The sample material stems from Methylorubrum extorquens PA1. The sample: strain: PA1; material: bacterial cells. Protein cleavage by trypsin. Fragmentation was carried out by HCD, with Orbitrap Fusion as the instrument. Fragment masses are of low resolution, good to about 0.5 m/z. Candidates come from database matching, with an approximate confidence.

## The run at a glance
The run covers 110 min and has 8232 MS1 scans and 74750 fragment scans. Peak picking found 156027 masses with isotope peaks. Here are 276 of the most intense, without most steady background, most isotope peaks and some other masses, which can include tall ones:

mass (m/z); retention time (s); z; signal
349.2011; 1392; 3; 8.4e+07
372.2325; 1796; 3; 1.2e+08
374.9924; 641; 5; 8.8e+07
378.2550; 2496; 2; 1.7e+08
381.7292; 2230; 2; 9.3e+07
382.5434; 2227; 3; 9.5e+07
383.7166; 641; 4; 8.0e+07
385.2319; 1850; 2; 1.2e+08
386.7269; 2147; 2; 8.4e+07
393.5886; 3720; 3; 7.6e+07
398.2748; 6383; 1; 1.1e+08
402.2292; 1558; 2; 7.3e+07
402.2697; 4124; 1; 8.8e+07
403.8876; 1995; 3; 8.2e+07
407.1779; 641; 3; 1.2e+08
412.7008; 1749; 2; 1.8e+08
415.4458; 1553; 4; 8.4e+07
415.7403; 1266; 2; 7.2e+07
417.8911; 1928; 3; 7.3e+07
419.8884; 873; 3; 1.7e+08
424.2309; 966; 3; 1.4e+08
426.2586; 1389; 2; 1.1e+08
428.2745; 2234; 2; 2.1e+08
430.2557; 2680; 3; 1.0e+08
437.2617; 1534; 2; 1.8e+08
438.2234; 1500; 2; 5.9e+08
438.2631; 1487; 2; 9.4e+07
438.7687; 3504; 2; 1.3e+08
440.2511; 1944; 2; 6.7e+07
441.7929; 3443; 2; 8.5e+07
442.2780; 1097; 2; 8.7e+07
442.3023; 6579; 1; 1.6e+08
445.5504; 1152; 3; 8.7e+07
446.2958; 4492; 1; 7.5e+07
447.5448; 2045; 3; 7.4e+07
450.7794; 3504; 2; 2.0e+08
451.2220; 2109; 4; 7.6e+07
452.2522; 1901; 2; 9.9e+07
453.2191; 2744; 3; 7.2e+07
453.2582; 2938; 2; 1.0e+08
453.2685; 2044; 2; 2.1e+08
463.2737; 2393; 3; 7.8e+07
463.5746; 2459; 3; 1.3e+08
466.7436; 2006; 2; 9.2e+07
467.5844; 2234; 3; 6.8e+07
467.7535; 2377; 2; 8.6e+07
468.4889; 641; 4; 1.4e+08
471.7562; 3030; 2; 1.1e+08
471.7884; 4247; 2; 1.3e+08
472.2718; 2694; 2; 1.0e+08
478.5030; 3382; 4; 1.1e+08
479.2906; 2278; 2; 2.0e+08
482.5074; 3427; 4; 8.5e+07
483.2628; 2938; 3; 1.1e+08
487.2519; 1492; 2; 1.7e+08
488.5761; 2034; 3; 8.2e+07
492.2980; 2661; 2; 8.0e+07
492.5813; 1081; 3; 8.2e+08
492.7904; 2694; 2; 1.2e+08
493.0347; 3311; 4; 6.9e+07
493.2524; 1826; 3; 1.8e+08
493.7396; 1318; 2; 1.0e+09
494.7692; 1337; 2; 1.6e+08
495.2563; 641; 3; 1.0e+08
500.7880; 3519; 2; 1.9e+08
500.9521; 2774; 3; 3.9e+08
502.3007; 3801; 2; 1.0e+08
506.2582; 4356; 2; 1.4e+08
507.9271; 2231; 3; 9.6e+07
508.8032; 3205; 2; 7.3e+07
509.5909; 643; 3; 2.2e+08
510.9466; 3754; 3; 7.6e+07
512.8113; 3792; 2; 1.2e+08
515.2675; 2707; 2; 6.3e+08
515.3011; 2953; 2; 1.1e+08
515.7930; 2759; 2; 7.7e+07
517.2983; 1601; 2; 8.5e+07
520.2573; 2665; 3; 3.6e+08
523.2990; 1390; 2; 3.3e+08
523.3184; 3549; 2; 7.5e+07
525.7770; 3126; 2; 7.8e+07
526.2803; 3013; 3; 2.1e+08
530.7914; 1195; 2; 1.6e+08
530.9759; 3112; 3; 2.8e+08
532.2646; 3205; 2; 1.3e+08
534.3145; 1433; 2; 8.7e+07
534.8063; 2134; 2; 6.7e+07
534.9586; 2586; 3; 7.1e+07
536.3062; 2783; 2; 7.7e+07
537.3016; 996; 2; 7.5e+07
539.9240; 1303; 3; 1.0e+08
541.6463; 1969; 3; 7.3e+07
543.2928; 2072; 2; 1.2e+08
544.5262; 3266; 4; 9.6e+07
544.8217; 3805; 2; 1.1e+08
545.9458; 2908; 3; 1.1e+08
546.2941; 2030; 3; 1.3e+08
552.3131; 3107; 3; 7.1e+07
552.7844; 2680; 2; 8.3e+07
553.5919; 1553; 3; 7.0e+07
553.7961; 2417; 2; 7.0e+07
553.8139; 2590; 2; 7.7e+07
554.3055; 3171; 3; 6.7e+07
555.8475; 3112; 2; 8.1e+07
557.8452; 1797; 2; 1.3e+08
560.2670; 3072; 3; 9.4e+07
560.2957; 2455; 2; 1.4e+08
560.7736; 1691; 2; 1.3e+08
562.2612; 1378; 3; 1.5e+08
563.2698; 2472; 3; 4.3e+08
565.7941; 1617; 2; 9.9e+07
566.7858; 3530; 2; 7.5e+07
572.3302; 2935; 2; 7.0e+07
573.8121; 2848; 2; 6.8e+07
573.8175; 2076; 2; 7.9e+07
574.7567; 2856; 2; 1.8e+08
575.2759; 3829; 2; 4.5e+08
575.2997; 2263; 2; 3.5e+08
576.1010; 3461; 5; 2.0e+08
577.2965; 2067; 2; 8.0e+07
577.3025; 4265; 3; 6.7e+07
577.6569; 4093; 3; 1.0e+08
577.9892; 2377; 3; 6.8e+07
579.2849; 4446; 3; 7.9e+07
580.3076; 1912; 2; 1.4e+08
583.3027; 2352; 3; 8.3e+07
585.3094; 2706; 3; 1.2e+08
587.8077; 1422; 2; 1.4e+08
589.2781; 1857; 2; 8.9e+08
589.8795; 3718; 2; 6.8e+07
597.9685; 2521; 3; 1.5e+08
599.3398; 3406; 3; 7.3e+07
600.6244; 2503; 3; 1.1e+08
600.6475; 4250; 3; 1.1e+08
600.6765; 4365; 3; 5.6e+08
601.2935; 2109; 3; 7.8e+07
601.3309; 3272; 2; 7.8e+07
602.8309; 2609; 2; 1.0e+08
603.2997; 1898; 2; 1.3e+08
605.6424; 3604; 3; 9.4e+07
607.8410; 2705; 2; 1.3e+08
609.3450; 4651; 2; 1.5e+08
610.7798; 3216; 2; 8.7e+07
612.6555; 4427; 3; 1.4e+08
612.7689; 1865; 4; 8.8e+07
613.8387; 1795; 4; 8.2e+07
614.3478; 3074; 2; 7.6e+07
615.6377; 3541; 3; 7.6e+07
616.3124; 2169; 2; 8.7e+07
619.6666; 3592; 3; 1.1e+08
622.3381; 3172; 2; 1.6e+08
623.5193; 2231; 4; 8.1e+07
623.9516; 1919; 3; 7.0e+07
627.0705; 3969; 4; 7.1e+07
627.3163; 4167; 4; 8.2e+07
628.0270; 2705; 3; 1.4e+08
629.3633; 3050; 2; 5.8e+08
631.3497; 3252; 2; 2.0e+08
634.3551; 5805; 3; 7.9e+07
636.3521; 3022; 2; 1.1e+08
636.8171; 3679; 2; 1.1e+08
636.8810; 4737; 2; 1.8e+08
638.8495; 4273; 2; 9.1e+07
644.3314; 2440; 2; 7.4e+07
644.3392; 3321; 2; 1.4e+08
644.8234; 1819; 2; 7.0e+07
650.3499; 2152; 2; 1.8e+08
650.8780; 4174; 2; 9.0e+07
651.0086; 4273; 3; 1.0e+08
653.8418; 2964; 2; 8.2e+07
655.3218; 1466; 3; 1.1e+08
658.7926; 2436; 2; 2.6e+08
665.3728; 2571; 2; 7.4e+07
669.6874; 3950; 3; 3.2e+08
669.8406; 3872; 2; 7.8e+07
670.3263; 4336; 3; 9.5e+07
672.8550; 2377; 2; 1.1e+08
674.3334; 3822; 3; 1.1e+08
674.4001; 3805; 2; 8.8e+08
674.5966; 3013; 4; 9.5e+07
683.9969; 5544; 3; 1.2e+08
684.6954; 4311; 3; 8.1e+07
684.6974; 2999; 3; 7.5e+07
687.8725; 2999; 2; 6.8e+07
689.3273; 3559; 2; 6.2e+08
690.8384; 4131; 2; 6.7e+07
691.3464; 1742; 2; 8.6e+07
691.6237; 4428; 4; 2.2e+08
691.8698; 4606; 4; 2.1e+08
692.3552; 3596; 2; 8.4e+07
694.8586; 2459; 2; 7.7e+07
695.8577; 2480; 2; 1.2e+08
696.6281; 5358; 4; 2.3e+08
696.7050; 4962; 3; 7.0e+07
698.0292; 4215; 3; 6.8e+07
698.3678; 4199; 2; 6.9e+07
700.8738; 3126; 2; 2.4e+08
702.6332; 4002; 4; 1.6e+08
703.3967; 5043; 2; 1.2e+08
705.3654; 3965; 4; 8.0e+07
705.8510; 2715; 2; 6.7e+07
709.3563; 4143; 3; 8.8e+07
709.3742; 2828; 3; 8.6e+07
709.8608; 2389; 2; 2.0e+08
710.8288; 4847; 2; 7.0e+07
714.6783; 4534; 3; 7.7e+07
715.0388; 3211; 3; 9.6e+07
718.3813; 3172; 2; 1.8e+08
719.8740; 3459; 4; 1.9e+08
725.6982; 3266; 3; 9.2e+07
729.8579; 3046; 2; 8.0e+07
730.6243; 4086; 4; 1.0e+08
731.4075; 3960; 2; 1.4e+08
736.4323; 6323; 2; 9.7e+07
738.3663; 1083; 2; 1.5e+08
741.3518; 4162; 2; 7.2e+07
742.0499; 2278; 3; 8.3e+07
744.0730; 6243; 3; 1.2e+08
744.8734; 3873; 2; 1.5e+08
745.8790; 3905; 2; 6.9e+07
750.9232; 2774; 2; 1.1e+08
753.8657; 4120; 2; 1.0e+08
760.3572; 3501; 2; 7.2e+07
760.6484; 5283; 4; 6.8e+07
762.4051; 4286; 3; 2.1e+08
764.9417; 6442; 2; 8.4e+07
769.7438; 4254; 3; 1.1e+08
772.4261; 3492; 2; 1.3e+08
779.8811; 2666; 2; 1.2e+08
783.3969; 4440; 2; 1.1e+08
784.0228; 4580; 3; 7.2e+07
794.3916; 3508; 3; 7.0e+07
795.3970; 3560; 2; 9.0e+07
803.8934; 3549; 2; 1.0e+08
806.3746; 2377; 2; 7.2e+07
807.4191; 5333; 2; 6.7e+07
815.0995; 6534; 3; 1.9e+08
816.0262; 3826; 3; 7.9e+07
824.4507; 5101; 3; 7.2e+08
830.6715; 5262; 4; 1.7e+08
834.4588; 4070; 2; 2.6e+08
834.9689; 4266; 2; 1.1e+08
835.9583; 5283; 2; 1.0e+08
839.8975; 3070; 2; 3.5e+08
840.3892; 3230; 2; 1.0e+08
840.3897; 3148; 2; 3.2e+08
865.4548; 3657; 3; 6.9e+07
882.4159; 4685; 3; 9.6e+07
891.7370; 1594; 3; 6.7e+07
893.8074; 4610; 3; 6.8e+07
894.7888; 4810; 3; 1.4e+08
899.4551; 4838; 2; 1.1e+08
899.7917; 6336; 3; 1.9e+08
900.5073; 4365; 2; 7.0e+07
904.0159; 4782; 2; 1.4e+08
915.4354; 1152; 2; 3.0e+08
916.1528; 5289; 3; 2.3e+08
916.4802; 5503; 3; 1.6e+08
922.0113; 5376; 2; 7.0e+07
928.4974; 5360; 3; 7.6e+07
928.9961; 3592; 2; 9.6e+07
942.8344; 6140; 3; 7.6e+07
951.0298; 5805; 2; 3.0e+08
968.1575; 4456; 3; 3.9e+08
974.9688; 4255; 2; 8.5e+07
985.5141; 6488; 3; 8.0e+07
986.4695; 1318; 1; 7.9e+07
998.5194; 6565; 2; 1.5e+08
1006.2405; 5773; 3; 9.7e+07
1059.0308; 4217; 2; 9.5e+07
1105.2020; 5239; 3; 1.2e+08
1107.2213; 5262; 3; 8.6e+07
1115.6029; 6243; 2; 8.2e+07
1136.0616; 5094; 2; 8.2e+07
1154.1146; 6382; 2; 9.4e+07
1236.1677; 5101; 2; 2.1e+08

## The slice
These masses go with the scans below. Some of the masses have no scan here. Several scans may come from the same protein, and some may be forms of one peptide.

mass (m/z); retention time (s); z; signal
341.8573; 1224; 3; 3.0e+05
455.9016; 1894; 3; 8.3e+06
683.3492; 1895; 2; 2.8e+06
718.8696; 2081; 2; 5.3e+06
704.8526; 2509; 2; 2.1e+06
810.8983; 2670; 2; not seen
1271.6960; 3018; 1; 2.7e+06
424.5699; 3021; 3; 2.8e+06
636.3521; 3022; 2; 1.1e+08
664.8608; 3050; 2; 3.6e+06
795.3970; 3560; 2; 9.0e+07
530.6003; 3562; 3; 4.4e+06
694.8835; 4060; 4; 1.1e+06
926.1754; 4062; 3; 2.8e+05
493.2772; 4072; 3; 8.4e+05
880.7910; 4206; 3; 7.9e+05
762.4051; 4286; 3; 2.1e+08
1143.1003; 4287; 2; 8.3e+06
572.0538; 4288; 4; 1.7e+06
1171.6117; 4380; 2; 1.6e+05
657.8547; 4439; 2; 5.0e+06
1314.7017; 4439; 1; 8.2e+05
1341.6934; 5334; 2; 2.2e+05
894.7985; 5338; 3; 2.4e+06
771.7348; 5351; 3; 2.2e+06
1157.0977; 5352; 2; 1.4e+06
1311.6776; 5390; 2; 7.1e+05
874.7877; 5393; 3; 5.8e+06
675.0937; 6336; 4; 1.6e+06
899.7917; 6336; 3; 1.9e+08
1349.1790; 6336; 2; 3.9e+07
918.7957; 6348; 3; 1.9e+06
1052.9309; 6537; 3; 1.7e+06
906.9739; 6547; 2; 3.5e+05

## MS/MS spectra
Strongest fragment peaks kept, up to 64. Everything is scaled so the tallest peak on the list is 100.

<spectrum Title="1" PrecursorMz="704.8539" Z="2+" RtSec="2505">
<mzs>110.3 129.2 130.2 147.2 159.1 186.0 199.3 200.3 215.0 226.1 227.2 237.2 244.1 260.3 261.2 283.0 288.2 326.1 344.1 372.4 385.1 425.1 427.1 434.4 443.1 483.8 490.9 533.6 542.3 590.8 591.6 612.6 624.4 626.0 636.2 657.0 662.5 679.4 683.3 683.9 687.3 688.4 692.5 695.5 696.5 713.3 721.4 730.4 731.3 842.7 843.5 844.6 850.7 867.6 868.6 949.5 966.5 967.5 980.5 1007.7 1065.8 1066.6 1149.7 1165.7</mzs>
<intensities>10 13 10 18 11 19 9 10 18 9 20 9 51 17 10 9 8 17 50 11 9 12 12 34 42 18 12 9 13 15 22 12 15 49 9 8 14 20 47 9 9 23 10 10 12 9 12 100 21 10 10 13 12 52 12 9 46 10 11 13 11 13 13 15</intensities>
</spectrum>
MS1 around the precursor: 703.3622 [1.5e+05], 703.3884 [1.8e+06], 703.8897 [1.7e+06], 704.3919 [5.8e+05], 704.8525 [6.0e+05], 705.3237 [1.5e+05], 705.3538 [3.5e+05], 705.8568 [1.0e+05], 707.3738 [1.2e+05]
Proposed sequence: (carb)-DGQVVHPNFQPK
Confidence: fairly confident, 85%
Lower-ranked matches: another sequence or form (doubtful, 15%)
Matched peaks:
y6	730.4
y7	867.6
y2	244.1
b3	344.1
y11++	626.0
y8	966.5
b4	443.1
y7++	434.4
y6 13C	731.3
b6	679.4
y2-NH3	227.2
y8++	483.8
y1	147.2
b3-H2O	326.1
b10	1165.7
y1-H2O	129.2
b5	542.3
y7 13C	868.6
b4-H2O	425.1
y9	1065.8
b1	159.1
y3	372.4
y8 13C	967.5
Imm-H	110.3
y8-NH3	949.5
y9++	533.6

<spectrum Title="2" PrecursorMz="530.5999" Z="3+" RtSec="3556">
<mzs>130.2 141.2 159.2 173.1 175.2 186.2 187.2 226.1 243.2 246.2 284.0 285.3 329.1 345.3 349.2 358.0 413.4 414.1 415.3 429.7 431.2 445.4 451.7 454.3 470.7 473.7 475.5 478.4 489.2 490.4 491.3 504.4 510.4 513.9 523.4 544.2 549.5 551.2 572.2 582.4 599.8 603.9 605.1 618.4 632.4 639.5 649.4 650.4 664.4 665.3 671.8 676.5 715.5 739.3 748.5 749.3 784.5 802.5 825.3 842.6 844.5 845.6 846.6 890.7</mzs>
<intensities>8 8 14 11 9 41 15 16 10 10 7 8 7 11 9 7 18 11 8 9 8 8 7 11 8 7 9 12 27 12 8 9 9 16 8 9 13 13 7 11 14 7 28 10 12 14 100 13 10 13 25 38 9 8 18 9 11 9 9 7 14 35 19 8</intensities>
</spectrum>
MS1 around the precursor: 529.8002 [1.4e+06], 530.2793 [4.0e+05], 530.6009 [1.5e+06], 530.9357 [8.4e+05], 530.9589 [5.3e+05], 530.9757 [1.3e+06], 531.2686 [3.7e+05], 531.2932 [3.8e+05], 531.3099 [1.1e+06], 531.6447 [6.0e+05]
Proposed sequence: ATAWGLNQVC(cam)GSGLR
Confidence: confident, 99%
Matched peaks:
y6	649.4
y5	489.2
y7	748.5
b3-H2O	226.1
Imm-W	159.2
y6 13C	650.4
b10++	551.2
b6-H2O	582.4
b2	173.1
y3	345.3
y1	175.2
b7++	358.0
b8	842.6

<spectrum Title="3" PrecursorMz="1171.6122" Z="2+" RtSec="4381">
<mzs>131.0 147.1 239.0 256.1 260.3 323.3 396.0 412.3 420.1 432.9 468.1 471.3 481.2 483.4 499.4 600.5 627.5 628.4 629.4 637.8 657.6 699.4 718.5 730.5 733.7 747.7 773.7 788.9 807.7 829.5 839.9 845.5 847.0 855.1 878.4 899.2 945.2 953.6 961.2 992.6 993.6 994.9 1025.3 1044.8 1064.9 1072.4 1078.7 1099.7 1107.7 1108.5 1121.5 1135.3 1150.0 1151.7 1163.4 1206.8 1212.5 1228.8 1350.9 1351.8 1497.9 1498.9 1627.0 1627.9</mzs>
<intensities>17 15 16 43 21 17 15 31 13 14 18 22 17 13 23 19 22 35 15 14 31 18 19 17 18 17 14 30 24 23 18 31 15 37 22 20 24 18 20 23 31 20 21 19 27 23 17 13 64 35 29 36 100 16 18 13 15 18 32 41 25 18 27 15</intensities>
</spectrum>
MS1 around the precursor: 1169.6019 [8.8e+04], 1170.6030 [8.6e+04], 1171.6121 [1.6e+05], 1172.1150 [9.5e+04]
Proposed sequence: (cam)-TPVGSFAGAFGSVPAHELGATAIK
Confidence: doubtful, 35%
Lower-ranked matches: another sequence or form (leaning, 65%)
Matched peaks:
y11	1107.7
b2	256.1
b6-H2O	628.4
y14	1350.9
b9	845.5
b4	412.3
y10-NH3	993.6
y15	1497.9
b10	992.6
b5	499.4
a5	471.3
y2	260.3
y21++	994.9
b7-H2O	699.4
y15 13C	1498.9
a1	131.0
b5-H2O	481.2
y1	147.1
b6-H2O 13C	629.4
y12	1206.8

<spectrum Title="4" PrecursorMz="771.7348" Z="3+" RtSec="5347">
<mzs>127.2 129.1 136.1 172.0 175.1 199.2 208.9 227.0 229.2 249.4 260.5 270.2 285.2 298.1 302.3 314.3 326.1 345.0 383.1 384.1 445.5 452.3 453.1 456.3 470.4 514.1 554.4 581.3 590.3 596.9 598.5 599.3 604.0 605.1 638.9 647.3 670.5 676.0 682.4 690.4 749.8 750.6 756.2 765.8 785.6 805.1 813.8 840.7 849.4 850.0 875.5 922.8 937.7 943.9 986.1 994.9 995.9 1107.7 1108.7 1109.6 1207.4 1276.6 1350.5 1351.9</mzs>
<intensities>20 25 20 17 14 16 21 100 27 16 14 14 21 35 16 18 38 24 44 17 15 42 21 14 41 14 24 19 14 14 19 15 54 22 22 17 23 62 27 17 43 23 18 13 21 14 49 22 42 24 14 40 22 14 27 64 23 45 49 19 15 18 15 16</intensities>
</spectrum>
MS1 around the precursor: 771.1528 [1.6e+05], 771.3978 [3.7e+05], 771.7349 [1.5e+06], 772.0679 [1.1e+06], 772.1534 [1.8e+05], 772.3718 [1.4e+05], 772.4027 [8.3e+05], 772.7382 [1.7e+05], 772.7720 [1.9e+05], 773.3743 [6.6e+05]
Proposed sequence: (fo)-TPVGSFAGAFGSVPAHELGATAIK
Confidence: fairly confident, 90%
Matched peaks:
b2	227.0
y21++	994.9
y14++	676.0
y12++ or b13++	604.0
y17++	813.8
y11	1107.7
b4	383.1
y15++	749.8
y18++	849.4
b5-H2O	452.3
b5 or y9++	470.4
y19++	922.8
b3	326.1
a3	298.1
y1-H2O	129.1
b12++ or y11++	554.4
b16++	756.2
y13++	647.3
a2	199.2
p-H2O+++	765.8

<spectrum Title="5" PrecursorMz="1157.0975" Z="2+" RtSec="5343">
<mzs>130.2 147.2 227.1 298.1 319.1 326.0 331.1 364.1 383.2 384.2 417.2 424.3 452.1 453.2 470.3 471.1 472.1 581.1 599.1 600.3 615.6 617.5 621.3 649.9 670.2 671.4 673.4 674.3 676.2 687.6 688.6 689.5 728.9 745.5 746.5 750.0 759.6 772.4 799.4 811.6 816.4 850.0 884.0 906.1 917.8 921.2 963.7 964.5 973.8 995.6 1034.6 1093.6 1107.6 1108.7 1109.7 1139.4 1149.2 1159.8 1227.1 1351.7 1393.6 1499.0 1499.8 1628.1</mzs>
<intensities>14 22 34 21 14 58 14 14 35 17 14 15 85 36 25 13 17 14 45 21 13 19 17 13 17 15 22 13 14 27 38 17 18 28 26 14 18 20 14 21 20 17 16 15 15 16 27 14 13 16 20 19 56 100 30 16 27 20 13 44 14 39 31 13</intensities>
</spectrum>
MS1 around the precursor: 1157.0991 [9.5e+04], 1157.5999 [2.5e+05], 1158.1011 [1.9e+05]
The same neutral mass as scan 4, at another charge and at about the same time. The peaks in common include scan 4's b2, b3, b4 and y14++.
Proposed sequence: (fo)-TPVGSFAGAFGSVPAHELGATAIK
Confidence: fairly confident, 90%
Matched peaks:
b5-H2O	452.1
b3	326.0
y11 or b12	1107.6
b7	688.6
b5-H2O 13C	453.2
b4	383.2
b2	227.1
b8	745.5
b10	963.7
b5	470.3
y1	147.2
y7	673.4
a3	298.1
b9	816.4
b6	617.5
b7-H2O	670.2
b7 13C	689.5
b19++	906.1
y3	331.1
b1	130.2
y14++	676.2
y7 13C	674.3

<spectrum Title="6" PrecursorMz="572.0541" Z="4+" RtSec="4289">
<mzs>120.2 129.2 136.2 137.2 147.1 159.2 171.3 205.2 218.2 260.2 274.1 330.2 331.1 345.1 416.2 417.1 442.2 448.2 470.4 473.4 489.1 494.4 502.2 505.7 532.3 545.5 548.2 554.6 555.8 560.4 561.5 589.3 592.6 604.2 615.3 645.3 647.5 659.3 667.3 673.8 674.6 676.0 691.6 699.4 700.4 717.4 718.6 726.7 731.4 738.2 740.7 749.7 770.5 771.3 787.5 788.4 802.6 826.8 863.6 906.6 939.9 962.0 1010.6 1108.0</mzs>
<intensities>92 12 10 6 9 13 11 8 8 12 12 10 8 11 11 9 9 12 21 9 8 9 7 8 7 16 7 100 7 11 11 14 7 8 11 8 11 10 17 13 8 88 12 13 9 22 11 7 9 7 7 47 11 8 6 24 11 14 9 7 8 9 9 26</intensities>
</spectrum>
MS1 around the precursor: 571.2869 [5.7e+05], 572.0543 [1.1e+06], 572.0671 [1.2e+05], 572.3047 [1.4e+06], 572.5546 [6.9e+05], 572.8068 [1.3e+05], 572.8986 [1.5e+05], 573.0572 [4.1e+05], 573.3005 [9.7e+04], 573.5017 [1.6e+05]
Compared with scan 5, this peptide measures about 27.99 Da lighter. Shared peaks include scan 5's y1 and y14++. Moved by the same mass: scan 5's b5 to 442.2, b6 to 589.3, b8 to 717.4, b9 to 788.4.
Proposed sequence: TPVGSFAGAFGSVPAHELGATAIK
Confidence: confident, 99%
Matched peaks:
y11++	554.6
Imm-F	120.2
y14++	676.0
y15++	749.7
b9	788.4
b8	717.4
y9++	470.4
b6	589.3
b8-H2O	699.4
b15++	673.8
y1-H2O	129.2
y2	260.2
y13++	647.5
y8	802.6
y6	560.4
y10	1010.6
b18++	863.6
y1	147.1
b5	442.2
y12++	604.2
y10++	505.7

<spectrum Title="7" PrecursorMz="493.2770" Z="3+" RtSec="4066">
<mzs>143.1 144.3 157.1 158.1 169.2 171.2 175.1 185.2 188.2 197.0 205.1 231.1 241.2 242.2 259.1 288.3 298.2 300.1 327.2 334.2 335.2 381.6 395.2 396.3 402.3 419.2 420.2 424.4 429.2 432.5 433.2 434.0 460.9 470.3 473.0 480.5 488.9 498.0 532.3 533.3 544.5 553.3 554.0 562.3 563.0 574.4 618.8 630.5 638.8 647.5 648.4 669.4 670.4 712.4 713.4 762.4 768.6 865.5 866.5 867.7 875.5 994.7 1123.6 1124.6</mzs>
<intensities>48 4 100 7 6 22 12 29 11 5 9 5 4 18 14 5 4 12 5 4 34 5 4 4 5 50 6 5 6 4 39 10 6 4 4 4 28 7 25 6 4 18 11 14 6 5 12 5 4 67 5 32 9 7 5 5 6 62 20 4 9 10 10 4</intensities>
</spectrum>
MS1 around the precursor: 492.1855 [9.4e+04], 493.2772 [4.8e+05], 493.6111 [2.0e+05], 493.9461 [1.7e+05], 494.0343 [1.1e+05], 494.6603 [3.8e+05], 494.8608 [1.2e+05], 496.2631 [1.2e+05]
Proposed sequence: ALGIEEPVHLPFR
Confidence: confident, 99%
Matched peaks:
y1-H2O or a2	157.1
y11++	647.5
y7	865.5
y3	419.2
y7++	433.2
y5++	335.2
y5	669.4
b2	185.2
y8-H2O++	488.9
y4	532.3
y7 13C	866.5
y9-H2O++	553.3
b3	242.2
y9++	562.3
y10++	618.8
y1	175.1
y9	1123.6
y8	994.7
y5 13C	670.4
y8++	498.0
y3 13C	420.2
y4 13C	533.3
y6	768.6
a4	327.2
y3-NH3	402.3
b6-H2O++	298.2
y9 13C	1124.6

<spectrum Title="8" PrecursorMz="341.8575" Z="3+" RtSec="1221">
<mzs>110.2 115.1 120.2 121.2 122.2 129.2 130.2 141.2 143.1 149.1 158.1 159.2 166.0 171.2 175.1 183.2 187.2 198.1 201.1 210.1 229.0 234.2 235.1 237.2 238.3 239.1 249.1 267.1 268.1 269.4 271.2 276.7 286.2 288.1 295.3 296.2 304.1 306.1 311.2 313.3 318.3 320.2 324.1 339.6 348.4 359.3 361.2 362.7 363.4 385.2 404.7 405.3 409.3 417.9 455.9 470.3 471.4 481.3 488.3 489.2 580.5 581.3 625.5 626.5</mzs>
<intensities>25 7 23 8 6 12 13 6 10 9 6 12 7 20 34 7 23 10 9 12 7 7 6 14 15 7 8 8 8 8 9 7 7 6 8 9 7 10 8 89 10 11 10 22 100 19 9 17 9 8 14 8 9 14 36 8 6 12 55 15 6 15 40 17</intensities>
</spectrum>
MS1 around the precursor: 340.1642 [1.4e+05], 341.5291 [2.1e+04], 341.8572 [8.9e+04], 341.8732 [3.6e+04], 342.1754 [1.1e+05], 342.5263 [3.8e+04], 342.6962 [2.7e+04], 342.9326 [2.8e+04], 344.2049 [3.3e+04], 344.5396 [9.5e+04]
Proposed sequence: none found

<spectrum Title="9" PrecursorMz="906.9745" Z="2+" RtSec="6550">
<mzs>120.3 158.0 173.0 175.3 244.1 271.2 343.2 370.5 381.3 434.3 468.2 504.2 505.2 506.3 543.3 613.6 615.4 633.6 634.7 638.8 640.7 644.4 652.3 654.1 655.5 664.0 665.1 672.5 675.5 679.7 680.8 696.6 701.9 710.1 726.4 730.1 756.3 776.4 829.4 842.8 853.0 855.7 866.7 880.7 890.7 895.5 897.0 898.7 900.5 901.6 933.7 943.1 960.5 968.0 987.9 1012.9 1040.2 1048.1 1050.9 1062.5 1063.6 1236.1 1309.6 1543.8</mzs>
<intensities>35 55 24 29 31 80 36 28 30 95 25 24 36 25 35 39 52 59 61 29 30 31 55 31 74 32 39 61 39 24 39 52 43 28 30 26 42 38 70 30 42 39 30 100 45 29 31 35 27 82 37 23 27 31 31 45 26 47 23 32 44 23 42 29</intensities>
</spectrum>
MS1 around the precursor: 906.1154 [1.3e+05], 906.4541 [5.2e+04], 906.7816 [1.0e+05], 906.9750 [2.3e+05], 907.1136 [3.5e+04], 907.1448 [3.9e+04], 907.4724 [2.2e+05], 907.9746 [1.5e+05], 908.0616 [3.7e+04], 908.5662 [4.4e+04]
Proposed sequence: (carb)-NLYAFVETLIDKESK
Confidence: fairly confident, 90%
Matched peaks:
b3	434.3
b2	271.2
b5	652.3
b1	158.0
y8	933.7
b4	505.2
Imm-F	120.3
y9	1062.5

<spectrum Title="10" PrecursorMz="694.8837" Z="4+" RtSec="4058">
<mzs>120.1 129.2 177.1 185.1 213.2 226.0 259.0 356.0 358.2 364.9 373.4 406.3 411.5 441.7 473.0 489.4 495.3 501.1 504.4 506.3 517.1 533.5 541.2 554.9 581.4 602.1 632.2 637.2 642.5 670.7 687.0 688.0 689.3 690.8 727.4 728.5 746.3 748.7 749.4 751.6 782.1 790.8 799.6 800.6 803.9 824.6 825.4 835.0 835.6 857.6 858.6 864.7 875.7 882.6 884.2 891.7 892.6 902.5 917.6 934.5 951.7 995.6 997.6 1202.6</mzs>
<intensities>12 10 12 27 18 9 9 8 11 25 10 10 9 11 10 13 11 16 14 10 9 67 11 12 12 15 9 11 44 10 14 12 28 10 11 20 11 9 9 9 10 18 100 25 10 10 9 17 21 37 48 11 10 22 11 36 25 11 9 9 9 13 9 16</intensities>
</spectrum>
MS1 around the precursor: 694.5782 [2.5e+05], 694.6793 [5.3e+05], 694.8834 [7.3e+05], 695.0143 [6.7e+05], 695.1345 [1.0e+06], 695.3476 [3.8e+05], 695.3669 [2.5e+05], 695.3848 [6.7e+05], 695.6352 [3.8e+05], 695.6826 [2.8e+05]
Proposed sequence: LVADTGPDLILAPQAVGGHVDHVQVVR
Confidence: fairly confident, 90%
Matched peaks:
y15++	799.6
y15+++	533.5
y17++	891.7
a2	185.1
b2	213.2
y16++	835.0
y11 or b24++	1202.6
y14+++ or y4	501.1
y13++	687.0
b10	995.6
y3	373.4
y8	951.7
y8-NH3	934.5

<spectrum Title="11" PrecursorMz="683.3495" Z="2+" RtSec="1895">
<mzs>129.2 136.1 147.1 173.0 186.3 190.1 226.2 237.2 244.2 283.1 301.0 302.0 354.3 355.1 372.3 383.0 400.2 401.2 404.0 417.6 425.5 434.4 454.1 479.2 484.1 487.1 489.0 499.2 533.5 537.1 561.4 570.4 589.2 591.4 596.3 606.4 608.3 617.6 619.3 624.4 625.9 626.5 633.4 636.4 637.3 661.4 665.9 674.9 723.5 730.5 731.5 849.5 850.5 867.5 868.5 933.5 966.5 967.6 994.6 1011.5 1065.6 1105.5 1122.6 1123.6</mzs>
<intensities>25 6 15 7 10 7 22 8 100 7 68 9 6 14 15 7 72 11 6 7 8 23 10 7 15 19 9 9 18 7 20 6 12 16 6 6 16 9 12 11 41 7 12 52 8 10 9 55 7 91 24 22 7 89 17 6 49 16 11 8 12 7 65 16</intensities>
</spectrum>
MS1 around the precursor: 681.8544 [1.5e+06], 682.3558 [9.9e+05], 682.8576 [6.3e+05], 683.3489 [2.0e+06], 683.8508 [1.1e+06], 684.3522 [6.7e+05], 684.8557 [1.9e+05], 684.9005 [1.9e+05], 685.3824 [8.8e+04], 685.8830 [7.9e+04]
Against scan 1, this peptide measures about 43.01 Da lighter. The peaks in common include that scan's y3, y6, y7, y7++, y8, y9, y9++ and y11++. Shifted by that mass: that scan's b3 to 301.0, b4 to 400.2, b5 to 499.2, b6 to 636.4, b10 to 1122.6.
Proposed sequence: DGQVVHPNFQPK
Confidence: confident, 99%
Matched peaks:
y2	244.2
y6	730.5
y7	867.5
b4	400.2
b3	301.0
b10	1122.6
b6	636.4
y8	966.5
y11++	625.9
y1-H2O	129.2
y6 13C	731.5
y7++	434.4
y7-H2O	849.5
y2-H2O	226.2
y9++	533.5
y7 13C	868.5
b10 13C	1123.6
a6	608.3
y8 13C	967.6
y1	147.1
y3	372.3
b6-NH3	619.3
y9	1065.6
y5	633.4
b4 13C	401.2
b9	994.6
b5	499.2
b6 13C	637.3
b3-H2O	283.1
b10-NH3	1105.5
b2	173.0
y3-H2O	354.3

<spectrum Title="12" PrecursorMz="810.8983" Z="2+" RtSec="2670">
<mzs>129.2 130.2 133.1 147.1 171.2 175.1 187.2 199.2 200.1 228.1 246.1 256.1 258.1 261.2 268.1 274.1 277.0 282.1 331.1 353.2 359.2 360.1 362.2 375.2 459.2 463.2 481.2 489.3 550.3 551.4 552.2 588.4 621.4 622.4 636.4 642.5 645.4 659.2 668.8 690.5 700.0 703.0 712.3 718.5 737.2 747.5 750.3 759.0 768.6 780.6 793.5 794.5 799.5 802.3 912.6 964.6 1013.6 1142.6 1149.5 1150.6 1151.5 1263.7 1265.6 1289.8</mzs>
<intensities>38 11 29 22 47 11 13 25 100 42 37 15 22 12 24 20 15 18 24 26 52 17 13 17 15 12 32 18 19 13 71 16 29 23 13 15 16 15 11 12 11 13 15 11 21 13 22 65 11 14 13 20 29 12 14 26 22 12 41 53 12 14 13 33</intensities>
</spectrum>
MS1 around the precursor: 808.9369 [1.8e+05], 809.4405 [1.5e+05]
Proposed sequence: VVC(cam)LGQDDIASTTNK
Confidence: confident, 99%
Matched peaks:
b3	359.2
a2	171.2
y11	1149.5
y1-H2O	129.2
y6	621.4
y9	964.6
b2	199.2
a3	331.1
y1	147.1
y5	550.3
b3 13C	360.1
y3	362.2
y2	261.2
y4	463.2

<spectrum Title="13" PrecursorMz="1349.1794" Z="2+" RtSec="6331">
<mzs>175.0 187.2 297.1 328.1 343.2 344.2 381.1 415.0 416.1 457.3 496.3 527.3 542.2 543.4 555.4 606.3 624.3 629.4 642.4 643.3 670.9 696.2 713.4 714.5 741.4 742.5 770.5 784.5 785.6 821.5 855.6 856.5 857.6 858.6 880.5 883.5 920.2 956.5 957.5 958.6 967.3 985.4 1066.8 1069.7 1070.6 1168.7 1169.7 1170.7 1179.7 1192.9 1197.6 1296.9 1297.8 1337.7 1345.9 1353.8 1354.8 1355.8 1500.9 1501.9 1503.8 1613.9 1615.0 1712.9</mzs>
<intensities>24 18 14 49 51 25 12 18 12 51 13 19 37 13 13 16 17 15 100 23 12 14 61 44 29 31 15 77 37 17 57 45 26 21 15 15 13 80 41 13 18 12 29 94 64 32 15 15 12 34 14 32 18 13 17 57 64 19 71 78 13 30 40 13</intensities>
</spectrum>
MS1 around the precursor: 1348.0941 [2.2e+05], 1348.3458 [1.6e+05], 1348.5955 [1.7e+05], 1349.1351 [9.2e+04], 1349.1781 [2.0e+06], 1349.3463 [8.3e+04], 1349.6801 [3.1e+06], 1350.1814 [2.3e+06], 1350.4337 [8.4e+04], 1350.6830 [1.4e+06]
Proposed sequence: AGVSPDDVDEVIFGQVLTAAAGQNPAR
Confidence: confident, 99%
Matched peaks:
b7 or y6	642.4
y11	1069.7
y10	956.5
y8	784.5
y15	1500.9
y11 13C	1070.6
y7	713.4
y14	1353.8
y9	855.6
y4	457.3
y3	343.2
y10 13C	957.5
y8 13C	785.6
y12	1168.7
y13	1296.9
y16	1613.9
b8	741.4
b6	527.3
y13 13C	1297.8
b7-H2O	624.3
y12 13C	1169.7
b12	1197.6
b4-H2O	297.1
y17	1712.9
b10	985.4
b12-H2O	1179.7

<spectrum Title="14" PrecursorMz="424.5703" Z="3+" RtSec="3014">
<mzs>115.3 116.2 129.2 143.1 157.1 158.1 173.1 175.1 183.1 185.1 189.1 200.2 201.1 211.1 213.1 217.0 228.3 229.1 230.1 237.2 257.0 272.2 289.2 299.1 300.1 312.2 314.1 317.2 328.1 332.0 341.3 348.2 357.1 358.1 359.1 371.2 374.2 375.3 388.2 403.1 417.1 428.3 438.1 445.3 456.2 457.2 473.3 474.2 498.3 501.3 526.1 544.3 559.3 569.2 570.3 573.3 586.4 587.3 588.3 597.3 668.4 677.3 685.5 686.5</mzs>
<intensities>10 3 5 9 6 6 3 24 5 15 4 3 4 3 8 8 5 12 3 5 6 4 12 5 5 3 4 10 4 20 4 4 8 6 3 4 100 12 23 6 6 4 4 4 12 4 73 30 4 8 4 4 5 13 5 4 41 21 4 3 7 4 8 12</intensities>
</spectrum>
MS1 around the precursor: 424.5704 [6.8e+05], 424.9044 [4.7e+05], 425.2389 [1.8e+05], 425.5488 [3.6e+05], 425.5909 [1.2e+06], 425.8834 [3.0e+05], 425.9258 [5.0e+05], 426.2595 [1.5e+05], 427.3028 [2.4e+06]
Proposed sequence: AASEDIVIVGAAR
Confidence: confident, 99%
Matched peaks:
y4	374.2
y5	473.3
y6	586.4
y1	175.1
b6-H2O	569.2
y2-NH3	229.1
y4 13C	375.3
y5-NH3 or b5-H2O	456.2
b7	686.5
y3	317.2
b2	143.1
y7	685.5
y4-NH3	357.1
y1-NH3	158.1
y1-H2O	157.1
b6-H2O 13C	570.3

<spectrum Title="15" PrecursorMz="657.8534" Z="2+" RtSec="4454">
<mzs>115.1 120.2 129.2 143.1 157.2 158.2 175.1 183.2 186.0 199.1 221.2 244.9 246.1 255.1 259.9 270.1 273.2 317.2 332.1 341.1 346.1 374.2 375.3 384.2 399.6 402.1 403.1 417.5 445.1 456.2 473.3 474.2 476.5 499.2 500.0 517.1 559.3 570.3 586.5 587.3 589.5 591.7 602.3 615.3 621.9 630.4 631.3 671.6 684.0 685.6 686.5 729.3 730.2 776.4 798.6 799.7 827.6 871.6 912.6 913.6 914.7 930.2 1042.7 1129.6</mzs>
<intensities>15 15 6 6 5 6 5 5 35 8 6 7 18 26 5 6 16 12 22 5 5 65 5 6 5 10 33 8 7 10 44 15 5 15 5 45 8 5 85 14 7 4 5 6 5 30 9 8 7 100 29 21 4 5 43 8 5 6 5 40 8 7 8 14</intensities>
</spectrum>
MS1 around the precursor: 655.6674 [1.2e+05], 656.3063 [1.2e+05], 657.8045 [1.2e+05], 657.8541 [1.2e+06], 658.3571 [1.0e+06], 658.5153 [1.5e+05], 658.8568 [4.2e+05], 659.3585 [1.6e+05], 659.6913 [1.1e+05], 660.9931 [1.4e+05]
Compared with scan 14, this peptide measures about 43.00 Da heavier. Shared peaks include that scan's y1, y3, y4, y5, y6 and y7. Moved by the same mass: that scan's b2 to 186.0, b7 to 729.3.
Proposed sequence: (carb)-AASEDIVIVGAAR
Confidence: fairly confident, 90%
Matched peaks:
y7	685.6
y6	586.5
y4	374.2
b5	517.1
y5	473.3
y8	798.6
y9	913.6
b2	186.0
b6	630.4
y7 13C	686.5
b3-H2O	255.1
b7	729.3
y2	246.1
b3	273.2
b1	115.1
y5 13C	474.2
b5-H2O	499.2
y6 13C	587.3
y11	1129.6
y3	317.2
b4	402.1
y5-NH3	456.2
b6 13C	631.3
y9 13C	914.7
y10	1042.7
y8 13C	799.7
b4-H2O	384.2
y4 13C	375.3
a6	602.3
b5-H2O 13C	500.0
y1-H2O	157.2
y1	175.1
b7 13C	730.2

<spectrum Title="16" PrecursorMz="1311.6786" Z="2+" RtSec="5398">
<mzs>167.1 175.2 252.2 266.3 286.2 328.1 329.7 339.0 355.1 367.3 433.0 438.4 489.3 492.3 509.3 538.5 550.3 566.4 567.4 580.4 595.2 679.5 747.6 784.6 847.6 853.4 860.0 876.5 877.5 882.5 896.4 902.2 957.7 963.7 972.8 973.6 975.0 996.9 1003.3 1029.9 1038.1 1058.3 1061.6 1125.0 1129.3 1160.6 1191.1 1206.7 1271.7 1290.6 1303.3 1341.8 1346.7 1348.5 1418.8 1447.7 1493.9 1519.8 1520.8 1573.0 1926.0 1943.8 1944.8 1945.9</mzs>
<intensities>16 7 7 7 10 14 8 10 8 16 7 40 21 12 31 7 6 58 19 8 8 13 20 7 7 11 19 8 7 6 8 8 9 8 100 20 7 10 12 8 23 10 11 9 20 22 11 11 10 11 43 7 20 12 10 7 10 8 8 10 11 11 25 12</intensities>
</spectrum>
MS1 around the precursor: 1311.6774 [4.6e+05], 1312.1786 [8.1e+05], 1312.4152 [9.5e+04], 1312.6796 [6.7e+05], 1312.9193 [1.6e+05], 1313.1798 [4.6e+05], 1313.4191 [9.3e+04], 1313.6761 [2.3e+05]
Proposed sequence: (pyro)-QAAIAAGIPEKATAWGLNQVC(cam)GSGLR
Confidence: fairly confident, 90%
Matched peaks:
y18++	972.8
b7	566.4
b5	438.4
b6	509.3
y11	1160.6
y5	489.3
y9-NH3	973.6
y12	1346.7
b7 13C	567.4
b4	367.3
b8	679.5
b6-NH3	492.3
y18-H2O	1926.0
y8	876.5
b16 13C	1520.8
y18-H2O++	963.7
b16	1519.8
a7	538.5
y1	175.2

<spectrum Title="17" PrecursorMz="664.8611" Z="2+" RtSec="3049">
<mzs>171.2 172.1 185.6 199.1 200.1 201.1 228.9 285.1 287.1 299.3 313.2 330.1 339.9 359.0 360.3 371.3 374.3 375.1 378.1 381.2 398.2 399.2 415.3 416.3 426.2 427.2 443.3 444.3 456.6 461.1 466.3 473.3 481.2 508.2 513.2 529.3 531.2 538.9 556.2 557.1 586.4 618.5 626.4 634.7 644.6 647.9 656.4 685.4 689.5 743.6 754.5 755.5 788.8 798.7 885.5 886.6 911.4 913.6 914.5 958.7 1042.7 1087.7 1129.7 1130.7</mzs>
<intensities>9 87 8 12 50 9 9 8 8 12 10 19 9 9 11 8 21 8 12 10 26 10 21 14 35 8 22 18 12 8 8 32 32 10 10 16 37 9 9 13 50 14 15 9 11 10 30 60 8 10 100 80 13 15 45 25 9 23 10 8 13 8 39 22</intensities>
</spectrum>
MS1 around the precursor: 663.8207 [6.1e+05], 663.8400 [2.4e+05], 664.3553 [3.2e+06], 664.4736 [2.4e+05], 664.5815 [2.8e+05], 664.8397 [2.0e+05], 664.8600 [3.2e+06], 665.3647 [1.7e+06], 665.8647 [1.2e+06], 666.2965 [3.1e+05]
Against scan 14, this peptide measures about 57.02 Da heavier. Shared peaks include scan 14's y4, y5, y6 and y7. Shifted by that mass: that scan's b2 to 200.1.
Proposed sequence: (cam)-AASEDIVIVGAAR
Confidence: leaning, 70%
Lower-ranked matches: another sequence or form (doubtful, 30%)
Matched peaks:
a2	172.1
y7	685.4
y6	586.4
b2	200.1
y11	1129.7
b5	531.2
y5	473.3
b4-H2O	398.2
y9	913.6
y11 13C	1130.7
y4	374.3
y8	798.7
b4	416.3
y10	1042.7
y3-H2O	299.3
b4-H2O 13C	399.2
y9 13C	914.5
b5-H2O	513.2
b3	287.1

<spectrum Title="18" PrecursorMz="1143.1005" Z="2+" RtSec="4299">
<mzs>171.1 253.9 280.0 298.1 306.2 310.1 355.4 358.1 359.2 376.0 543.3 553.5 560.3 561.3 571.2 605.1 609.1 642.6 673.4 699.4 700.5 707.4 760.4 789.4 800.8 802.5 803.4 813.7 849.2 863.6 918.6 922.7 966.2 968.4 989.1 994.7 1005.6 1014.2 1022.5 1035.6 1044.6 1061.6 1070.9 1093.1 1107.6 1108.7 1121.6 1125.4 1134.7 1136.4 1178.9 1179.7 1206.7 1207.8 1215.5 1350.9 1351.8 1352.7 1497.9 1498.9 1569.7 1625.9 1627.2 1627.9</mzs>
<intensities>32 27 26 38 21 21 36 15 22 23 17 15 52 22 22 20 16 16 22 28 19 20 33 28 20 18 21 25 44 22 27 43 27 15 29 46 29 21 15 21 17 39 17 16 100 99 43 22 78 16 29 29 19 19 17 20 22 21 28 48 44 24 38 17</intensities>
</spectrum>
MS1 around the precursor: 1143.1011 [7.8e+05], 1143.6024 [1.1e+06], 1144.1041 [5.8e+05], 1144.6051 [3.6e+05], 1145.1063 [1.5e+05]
Same neutral mass as scan 6, in a different charge state and at about the same time. The peaks in common include scan 6's b18++, y6 and y8.
Proposed sequence: TPVGSFAGAFGSVPAHELGATAIK
Confidence: confident, 99%
Matched peaks:
y11	1107.6
y6	560.3
y21++	994.7
y18++	849.2
y19++	922.7
b12-H2O	1061.6
b3	298.1
b4	355.4
a9	760.4
a2	171.1
y15	1497.9
b8-H2O	699.4
y20++	966.2
b3-H2O	280.0
y17++	813.7
y17	1625.9
b18++	863.6
y7	673.4
b6-H2O	571.2
y14	1350.9
y12	1206.7
y8	802.5
y6-NH3	543.3

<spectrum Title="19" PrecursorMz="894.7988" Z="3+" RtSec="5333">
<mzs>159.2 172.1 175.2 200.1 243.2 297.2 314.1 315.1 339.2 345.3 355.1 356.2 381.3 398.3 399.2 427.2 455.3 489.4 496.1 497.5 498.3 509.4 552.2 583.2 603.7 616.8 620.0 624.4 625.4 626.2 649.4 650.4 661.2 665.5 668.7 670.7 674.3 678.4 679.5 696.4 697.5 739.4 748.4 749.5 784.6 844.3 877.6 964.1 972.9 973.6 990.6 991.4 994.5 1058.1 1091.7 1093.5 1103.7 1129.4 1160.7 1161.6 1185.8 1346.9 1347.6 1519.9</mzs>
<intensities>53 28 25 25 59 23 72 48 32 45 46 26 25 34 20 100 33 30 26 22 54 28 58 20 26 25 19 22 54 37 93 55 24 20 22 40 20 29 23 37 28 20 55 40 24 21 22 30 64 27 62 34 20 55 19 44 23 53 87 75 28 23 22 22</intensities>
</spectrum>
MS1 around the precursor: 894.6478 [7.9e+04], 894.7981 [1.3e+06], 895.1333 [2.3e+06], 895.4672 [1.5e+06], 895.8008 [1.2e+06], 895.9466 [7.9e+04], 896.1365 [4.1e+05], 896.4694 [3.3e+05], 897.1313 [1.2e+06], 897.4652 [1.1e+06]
Relative to scan 16, this peptide measures about 60.03 Da heavier. Recurring here: that scan's y1, y5, y11, y12 and y18++. Shifted by that mass: that scan's b4 to 427.2, b5 to 498.3, b8 to 739.4.
Proposed sequence: (carb)-QAAIAAGIPEKATAWGLNQVC(cam)GSGLR
Confidence: fairly confident, 90%
Matched peaks:
b4	427.2
y6	649.4
y11	1160.7
y11 13C	1161.6
b3	314.1
y18++	972.9
y9	990.6
b2	243.2
y7	748.4
b5	498.3
Imm-W	159.2
y3	345.3
y21++ or b11	1093.5
y9 13C	991.4
y5	489.4
b1	172.1
y9-NH3	973.6
y9++	496.1
y1	175.2
y17+++	616.8
y12	1346.9
y10	1103.7
b3-NH3	297.2
b13-H2O++	624.4
b12++	583.2
b8	739.4

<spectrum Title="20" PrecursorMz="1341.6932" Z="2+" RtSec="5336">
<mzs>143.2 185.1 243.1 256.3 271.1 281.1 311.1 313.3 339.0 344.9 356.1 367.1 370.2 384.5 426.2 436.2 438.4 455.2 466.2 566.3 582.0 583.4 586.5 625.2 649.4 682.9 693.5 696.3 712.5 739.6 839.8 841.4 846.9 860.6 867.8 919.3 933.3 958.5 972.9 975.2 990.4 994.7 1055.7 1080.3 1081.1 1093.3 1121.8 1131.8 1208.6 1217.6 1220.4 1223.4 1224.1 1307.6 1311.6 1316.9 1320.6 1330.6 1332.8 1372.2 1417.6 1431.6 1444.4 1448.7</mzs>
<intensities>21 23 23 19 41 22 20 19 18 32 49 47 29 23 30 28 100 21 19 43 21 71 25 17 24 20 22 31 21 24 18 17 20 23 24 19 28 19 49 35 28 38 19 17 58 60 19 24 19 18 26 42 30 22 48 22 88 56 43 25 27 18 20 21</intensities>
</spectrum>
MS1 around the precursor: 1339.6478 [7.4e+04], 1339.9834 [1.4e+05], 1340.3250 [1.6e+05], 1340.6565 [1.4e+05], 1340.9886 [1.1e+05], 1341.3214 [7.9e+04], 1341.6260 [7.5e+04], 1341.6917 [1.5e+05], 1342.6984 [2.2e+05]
Proposed sequence: no peptide assigned

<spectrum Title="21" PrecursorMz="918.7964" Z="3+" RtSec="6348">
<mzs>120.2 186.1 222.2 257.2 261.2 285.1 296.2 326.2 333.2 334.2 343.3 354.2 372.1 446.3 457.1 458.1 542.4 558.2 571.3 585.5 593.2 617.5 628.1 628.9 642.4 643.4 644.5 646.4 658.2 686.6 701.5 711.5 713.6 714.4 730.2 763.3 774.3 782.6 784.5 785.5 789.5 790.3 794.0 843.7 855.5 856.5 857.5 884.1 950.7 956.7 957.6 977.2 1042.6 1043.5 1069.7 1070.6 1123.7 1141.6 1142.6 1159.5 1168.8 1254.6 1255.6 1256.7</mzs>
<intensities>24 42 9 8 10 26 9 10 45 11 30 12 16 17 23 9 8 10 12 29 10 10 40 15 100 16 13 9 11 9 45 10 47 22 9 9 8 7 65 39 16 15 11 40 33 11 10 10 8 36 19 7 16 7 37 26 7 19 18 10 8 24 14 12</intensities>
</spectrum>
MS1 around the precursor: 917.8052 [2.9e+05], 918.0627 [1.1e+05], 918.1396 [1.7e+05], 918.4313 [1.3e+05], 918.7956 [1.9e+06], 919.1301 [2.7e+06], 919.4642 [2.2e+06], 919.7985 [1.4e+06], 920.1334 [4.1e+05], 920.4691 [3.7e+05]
Against scan 13, this peptide measures about 57.02 Da heavier. The peaks in common include scan 13's y3, y7, y8, y9, y10, y11 and y12. Shifted by that mass: scan 13's b10 to 1042.6, b12 to 1254.6.
Proposed sequence: (cam)-AGVSPDDVDEVIFGQVLTAAAGQNPAR
Confidence: leaning, 65%
Lower-ranked matches: another sequence or form (doubtful, 35%)
Matched peaks:
y6	642.4
y8	784.5
y7	713.6
b13++	701.5
b2	186.1
b12++	628.1
b16++	843.7
y8 13C	785.5
y11	1069.7
y10	956.7
y9	855.5
y3	343.3
y5	585.5
y11 13C	1070.6
b3	285.1
b12	1254.6
Imm-F	120.2
y7 13C	714.4
b11	1141.6
y10 13C	957.6
b10	1042.6
b4	372.1
y6 13C	643.4
b12 13C	1255.6
b4-H2O	354.2
y9 13C	856.5
b15++	794.0
y3-NH3	326.2
b14++	730.2
b18++	950.7
a3	257.2
y12	1168.8
b10 13C	1043.5
b19-H2O++	977.2
b11-H2O	1123.7

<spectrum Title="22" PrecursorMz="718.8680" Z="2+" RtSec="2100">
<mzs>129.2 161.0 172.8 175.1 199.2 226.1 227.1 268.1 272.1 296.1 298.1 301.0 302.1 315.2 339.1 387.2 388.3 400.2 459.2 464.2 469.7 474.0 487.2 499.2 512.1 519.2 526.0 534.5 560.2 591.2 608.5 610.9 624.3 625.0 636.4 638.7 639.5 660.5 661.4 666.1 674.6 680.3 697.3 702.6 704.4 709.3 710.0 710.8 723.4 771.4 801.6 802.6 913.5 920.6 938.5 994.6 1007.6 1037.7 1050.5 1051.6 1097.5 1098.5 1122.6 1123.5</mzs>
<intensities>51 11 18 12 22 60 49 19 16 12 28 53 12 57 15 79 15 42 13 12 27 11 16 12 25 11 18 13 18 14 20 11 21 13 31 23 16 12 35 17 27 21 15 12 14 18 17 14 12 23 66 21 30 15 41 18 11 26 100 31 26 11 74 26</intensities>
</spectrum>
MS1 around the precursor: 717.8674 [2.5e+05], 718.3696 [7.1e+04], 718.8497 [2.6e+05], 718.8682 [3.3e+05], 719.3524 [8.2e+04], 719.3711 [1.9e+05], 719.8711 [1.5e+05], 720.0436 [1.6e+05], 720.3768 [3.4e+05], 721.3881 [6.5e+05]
Compared with scan 11, this peptide measures about 71.04 Da heavier. The peaks in common include scan 11's b3, b4, b5, b6, b9 and b10. Moved by the same mass: that scan's y2 to 315.2 (y3 here), y5 to 704.4 (y6 here), y6 to 801.6 (y7 here), y7 to 938.5 (y8 here), y8 to 1037.7 (y9 here).
Proposed sequence: DGQVVHPNFQPKA
Confidence: confident, 99%
Matched peaks:
b10	1122.6
y7	801.6
y3	315.2
b3	301.0
b4	400.2
y8	938.5
y12++	661.4
b6	636.4
y9	1037.7
b10 13C	1123.5
y7 13C	802.6
b9	994.6
p-H2O++	710.0
y6	704.4
b5	499.2

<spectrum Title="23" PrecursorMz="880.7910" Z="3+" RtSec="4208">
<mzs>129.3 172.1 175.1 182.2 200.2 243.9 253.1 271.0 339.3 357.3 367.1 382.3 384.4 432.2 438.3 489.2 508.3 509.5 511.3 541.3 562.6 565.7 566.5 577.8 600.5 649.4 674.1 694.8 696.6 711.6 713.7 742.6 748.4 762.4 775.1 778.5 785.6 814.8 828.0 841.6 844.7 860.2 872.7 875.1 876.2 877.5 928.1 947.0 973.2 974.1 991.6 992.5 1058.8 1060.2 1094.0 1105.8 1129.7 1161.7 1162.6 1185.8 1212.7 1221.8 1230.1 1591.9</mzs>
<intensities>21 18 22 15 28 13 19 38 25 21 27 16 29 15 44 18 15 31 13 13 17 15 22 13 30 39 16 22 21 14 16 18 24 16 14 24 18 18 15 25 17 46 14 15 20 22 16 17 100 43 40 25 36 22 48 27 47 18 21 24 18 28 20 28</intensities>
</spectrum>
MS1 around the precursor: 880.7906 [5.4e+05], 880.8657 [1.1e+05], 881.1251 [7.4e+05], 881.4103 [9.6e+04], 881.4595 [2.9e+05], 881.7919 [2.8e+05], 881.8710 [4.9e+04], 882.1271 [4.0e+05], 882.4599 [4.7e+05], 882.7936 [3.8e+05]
Against scan 16, the neutral mass is about 18.01 Da heavier. Shared peaks include that scan's y1, y5 and y18++.
Proposed sequence: QAAIAAGIPEKATAWGLNQ(deam)VC(cam)GSGLR
Confidence: fairly confident, 90%
Lower-ranked matches: QAAIAAGIPEKATAWGLN(deam)QVC(cam)GSGLR (doubtful, 10%)
Same sequence; the site is what is uncertain.
Matched peaks (top candidate):
y18++	973.2
y21++	1094.0
y16++	860.2
b5-NH3	438.3
y9	991.6
y6	649.4
b3	271.0
b4	384.4
b2	200.2
y9 13C	992.5
y23++	1185.8
y7	748.4
y8	877.5
y1	175.1
b8	696.6
b3-H2O	253.1
y11	1161.7
y5	489.2
a2	172.1
y24+++	814.8
b19++	947.0
b6-H2O	508.3
y4	432.2
b2-H2O	182.2
p-H2O+++	875.1

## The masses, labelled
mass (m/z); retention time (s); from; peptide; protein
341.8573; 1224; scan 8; no label; -
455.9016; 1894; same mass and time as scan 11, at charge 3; DGQVVHPNFQPK; NAD(P) transhydrogenase subunit alpha part 1 (A0AAX3WBF7)
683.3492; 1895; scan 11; DGQVVHPNFQPK; NAD(P) transhydrogenase subunit alpha part 1 (A0AAX3WBF7)
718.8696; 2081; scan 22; DGQVVHPNFQPKA; NAD(P) transhydrogenase subunit alpha part 1 (A0AAX3WBF7)
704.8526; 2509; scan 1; (carb)-DGQVVHPNFQPK; NAD(P) transhydrogenase subunit alpha part 1 (A0AAX3WBF7)
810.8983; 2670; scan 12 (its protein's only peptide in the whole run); VVC(cam)LGQDDIASTTNK; Glycosyltransferase family 4 protein (A0AAX3WPJ8) (rests on one peptide)
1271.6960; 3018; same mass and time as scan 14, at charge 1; AASEDIVIVGAAR; Beta-ketothiolase (A0AAX3WAP5)
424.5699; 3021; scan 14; AASEDIVIVGAAR; Beta-ketothiolase (A0AAX3WAP5)
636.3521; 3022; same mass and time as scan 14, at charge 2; AASEDIVIVGAAR; Beta-ketothiolase (A0AAX3WAP5)
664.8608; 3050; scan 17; (cam)-AASEDIVIVGAAR (uncertain); Beta-ketothiolase (A0AAX3WAP5), if the peptide is right
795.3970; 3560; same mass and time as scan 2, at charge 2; ATAWGLNQVC(cam)GSGLR; Beta-ketothiolase (A0AAX3WAP5)
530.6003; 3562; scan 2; ATAWGLNQVC(cam)GSGLR; Beta-ketothiolase (A0AAX3WAP5)
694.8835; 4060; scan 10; LVADTGPDLILAPQAVGGHVDHVQVVR; PIG-L family deacetylase (A0A2N9AQZ9)
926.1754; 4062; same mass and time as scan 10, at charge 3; LVADTGPDLILAPQAVGGHVDHVQVVR; PIG-L family deacetylase (A0A2N9AQZ9)
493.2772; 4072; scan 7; ALGIEEPVHLPFR; PIG-L family deacetylase (A0A2N9AQZ9)
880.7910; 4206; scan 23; QAAIAAGIPEKATAWGLNQ(deam)VC(cam)GSGLR (site uncertain); Beta-ketothiolase (A0AAX3WAP5)
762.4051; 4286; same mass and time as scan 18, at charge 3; TPVGSFAGAFGSVPAHELGATAIK; Beta-ketothiolase (A0AAX3WAP5)
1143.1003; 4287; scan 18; TPVGSFAGAFGSVPAHELGATAIK; Beta-ketothiolase (A0AAX3WAP5)
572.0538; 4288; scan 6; TPVGSFAGAFGSVPAHELGATAIK; Beta-ketothiolase (A0AAX3WAP5)
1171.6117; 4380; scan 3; (cam)-TPVGSFAGAFGSVPAHELGATAIK (only a guess); Beta-ketothiolase (A0AAX3WAP5), if the peptide is right
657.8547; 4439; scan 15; (carb)-AASEDIVIVGAAR; Beta-ketothiolase (A0AAX3WAP5)
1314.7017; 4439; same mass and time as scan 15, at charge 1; (carb)-AASEDIVIVGAAR; Beta-ketothiolase (A0AAX3WAP5)
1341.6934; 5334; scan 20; no label; -
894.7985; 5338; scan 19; (carb)-QAAIAAGIPEKATAWGLNQVC(cam)GSGLR; Beta-ketothiolase (A0AAX3WAP5)
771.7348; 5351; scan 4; (fo)-TPVGSFAGAFGSVPAHELGATAIK; Beta-ketothiolase (A0AAX3WAP5)
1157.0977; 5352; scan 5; (fo)-TPVGSFAGAFGSVPAHELGATAIK; Beta-ketothiolase (A0AAX3WAP5)
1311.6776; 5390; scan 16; (pyro)-QAAIAAGIPEKATAWGLNQVC(cam)GSGLR; Beta-ketothiolase (A0AAX3WAP5)
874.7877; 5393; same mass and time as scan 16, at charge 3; (pyro)-QAAIAAGIPEKATAWGLNQVC(cam)GSGLR; Beta-ketothiolase (A0AAX3WAP5)
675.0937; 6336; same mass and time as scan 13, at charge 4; AGVSPDDVDEVIFGQVLTAAAGQNPAR; Beta-ketothiolase (A0AAX3WAP5)
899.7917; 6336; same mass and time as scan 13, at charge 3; AGVSPDDVDEVIFGQVLTAAAGQNPAR; Beta-ketothiolase (A0AAX3WAP5)
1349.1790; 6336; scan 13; AGVSPDDVDEVIFGQVLTAAAGQNPAR; Beta-ketothiolase (A0AAX3WAP5)
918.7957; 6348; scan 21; (cam)-AGVSPDDVDEVIFGQVLTAAAGQNPAR (uncertain); Beta-ketothiolase (A0AAX3WAP5), if the peptide is right
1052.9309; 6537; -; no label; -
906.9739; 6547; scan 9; (carb)-NLYAFVETLIDKESK; NAD(P) transhydrogenase subunit alpha part 1 (A0AAX3WBF7)

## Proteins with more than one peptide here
- Scans 1, 9, 11 and 22: 3 peptides of NAD(P) transhydrogenase subunit alpha part 1 (KEC54_15500, A0AAX3WBF7, Methylorubrum extorquens). These scans cover residues 334-348 and 367-379 of its 379 residues.
- Scans 2, 4, 5, 6, 13, 14, 15, 16, 18, 19 and 23: 5 peptides of Beta-ketothiolase (KEC54_19050, A0AAX3WAP5, Methylorubrum extorquens). These scans cover residues 2-38 and 44-96 of its 394 residues. Scans 3, 17 and 21 may belong here too.
- Scans 7 and 10: 2 peptides of PIG-L family deacetylase (TK0001_3117, A0A2N9AQZ9, Methylorubrum extorquens). These scans cover residues 79-91 and 125-151 of its 253 residues.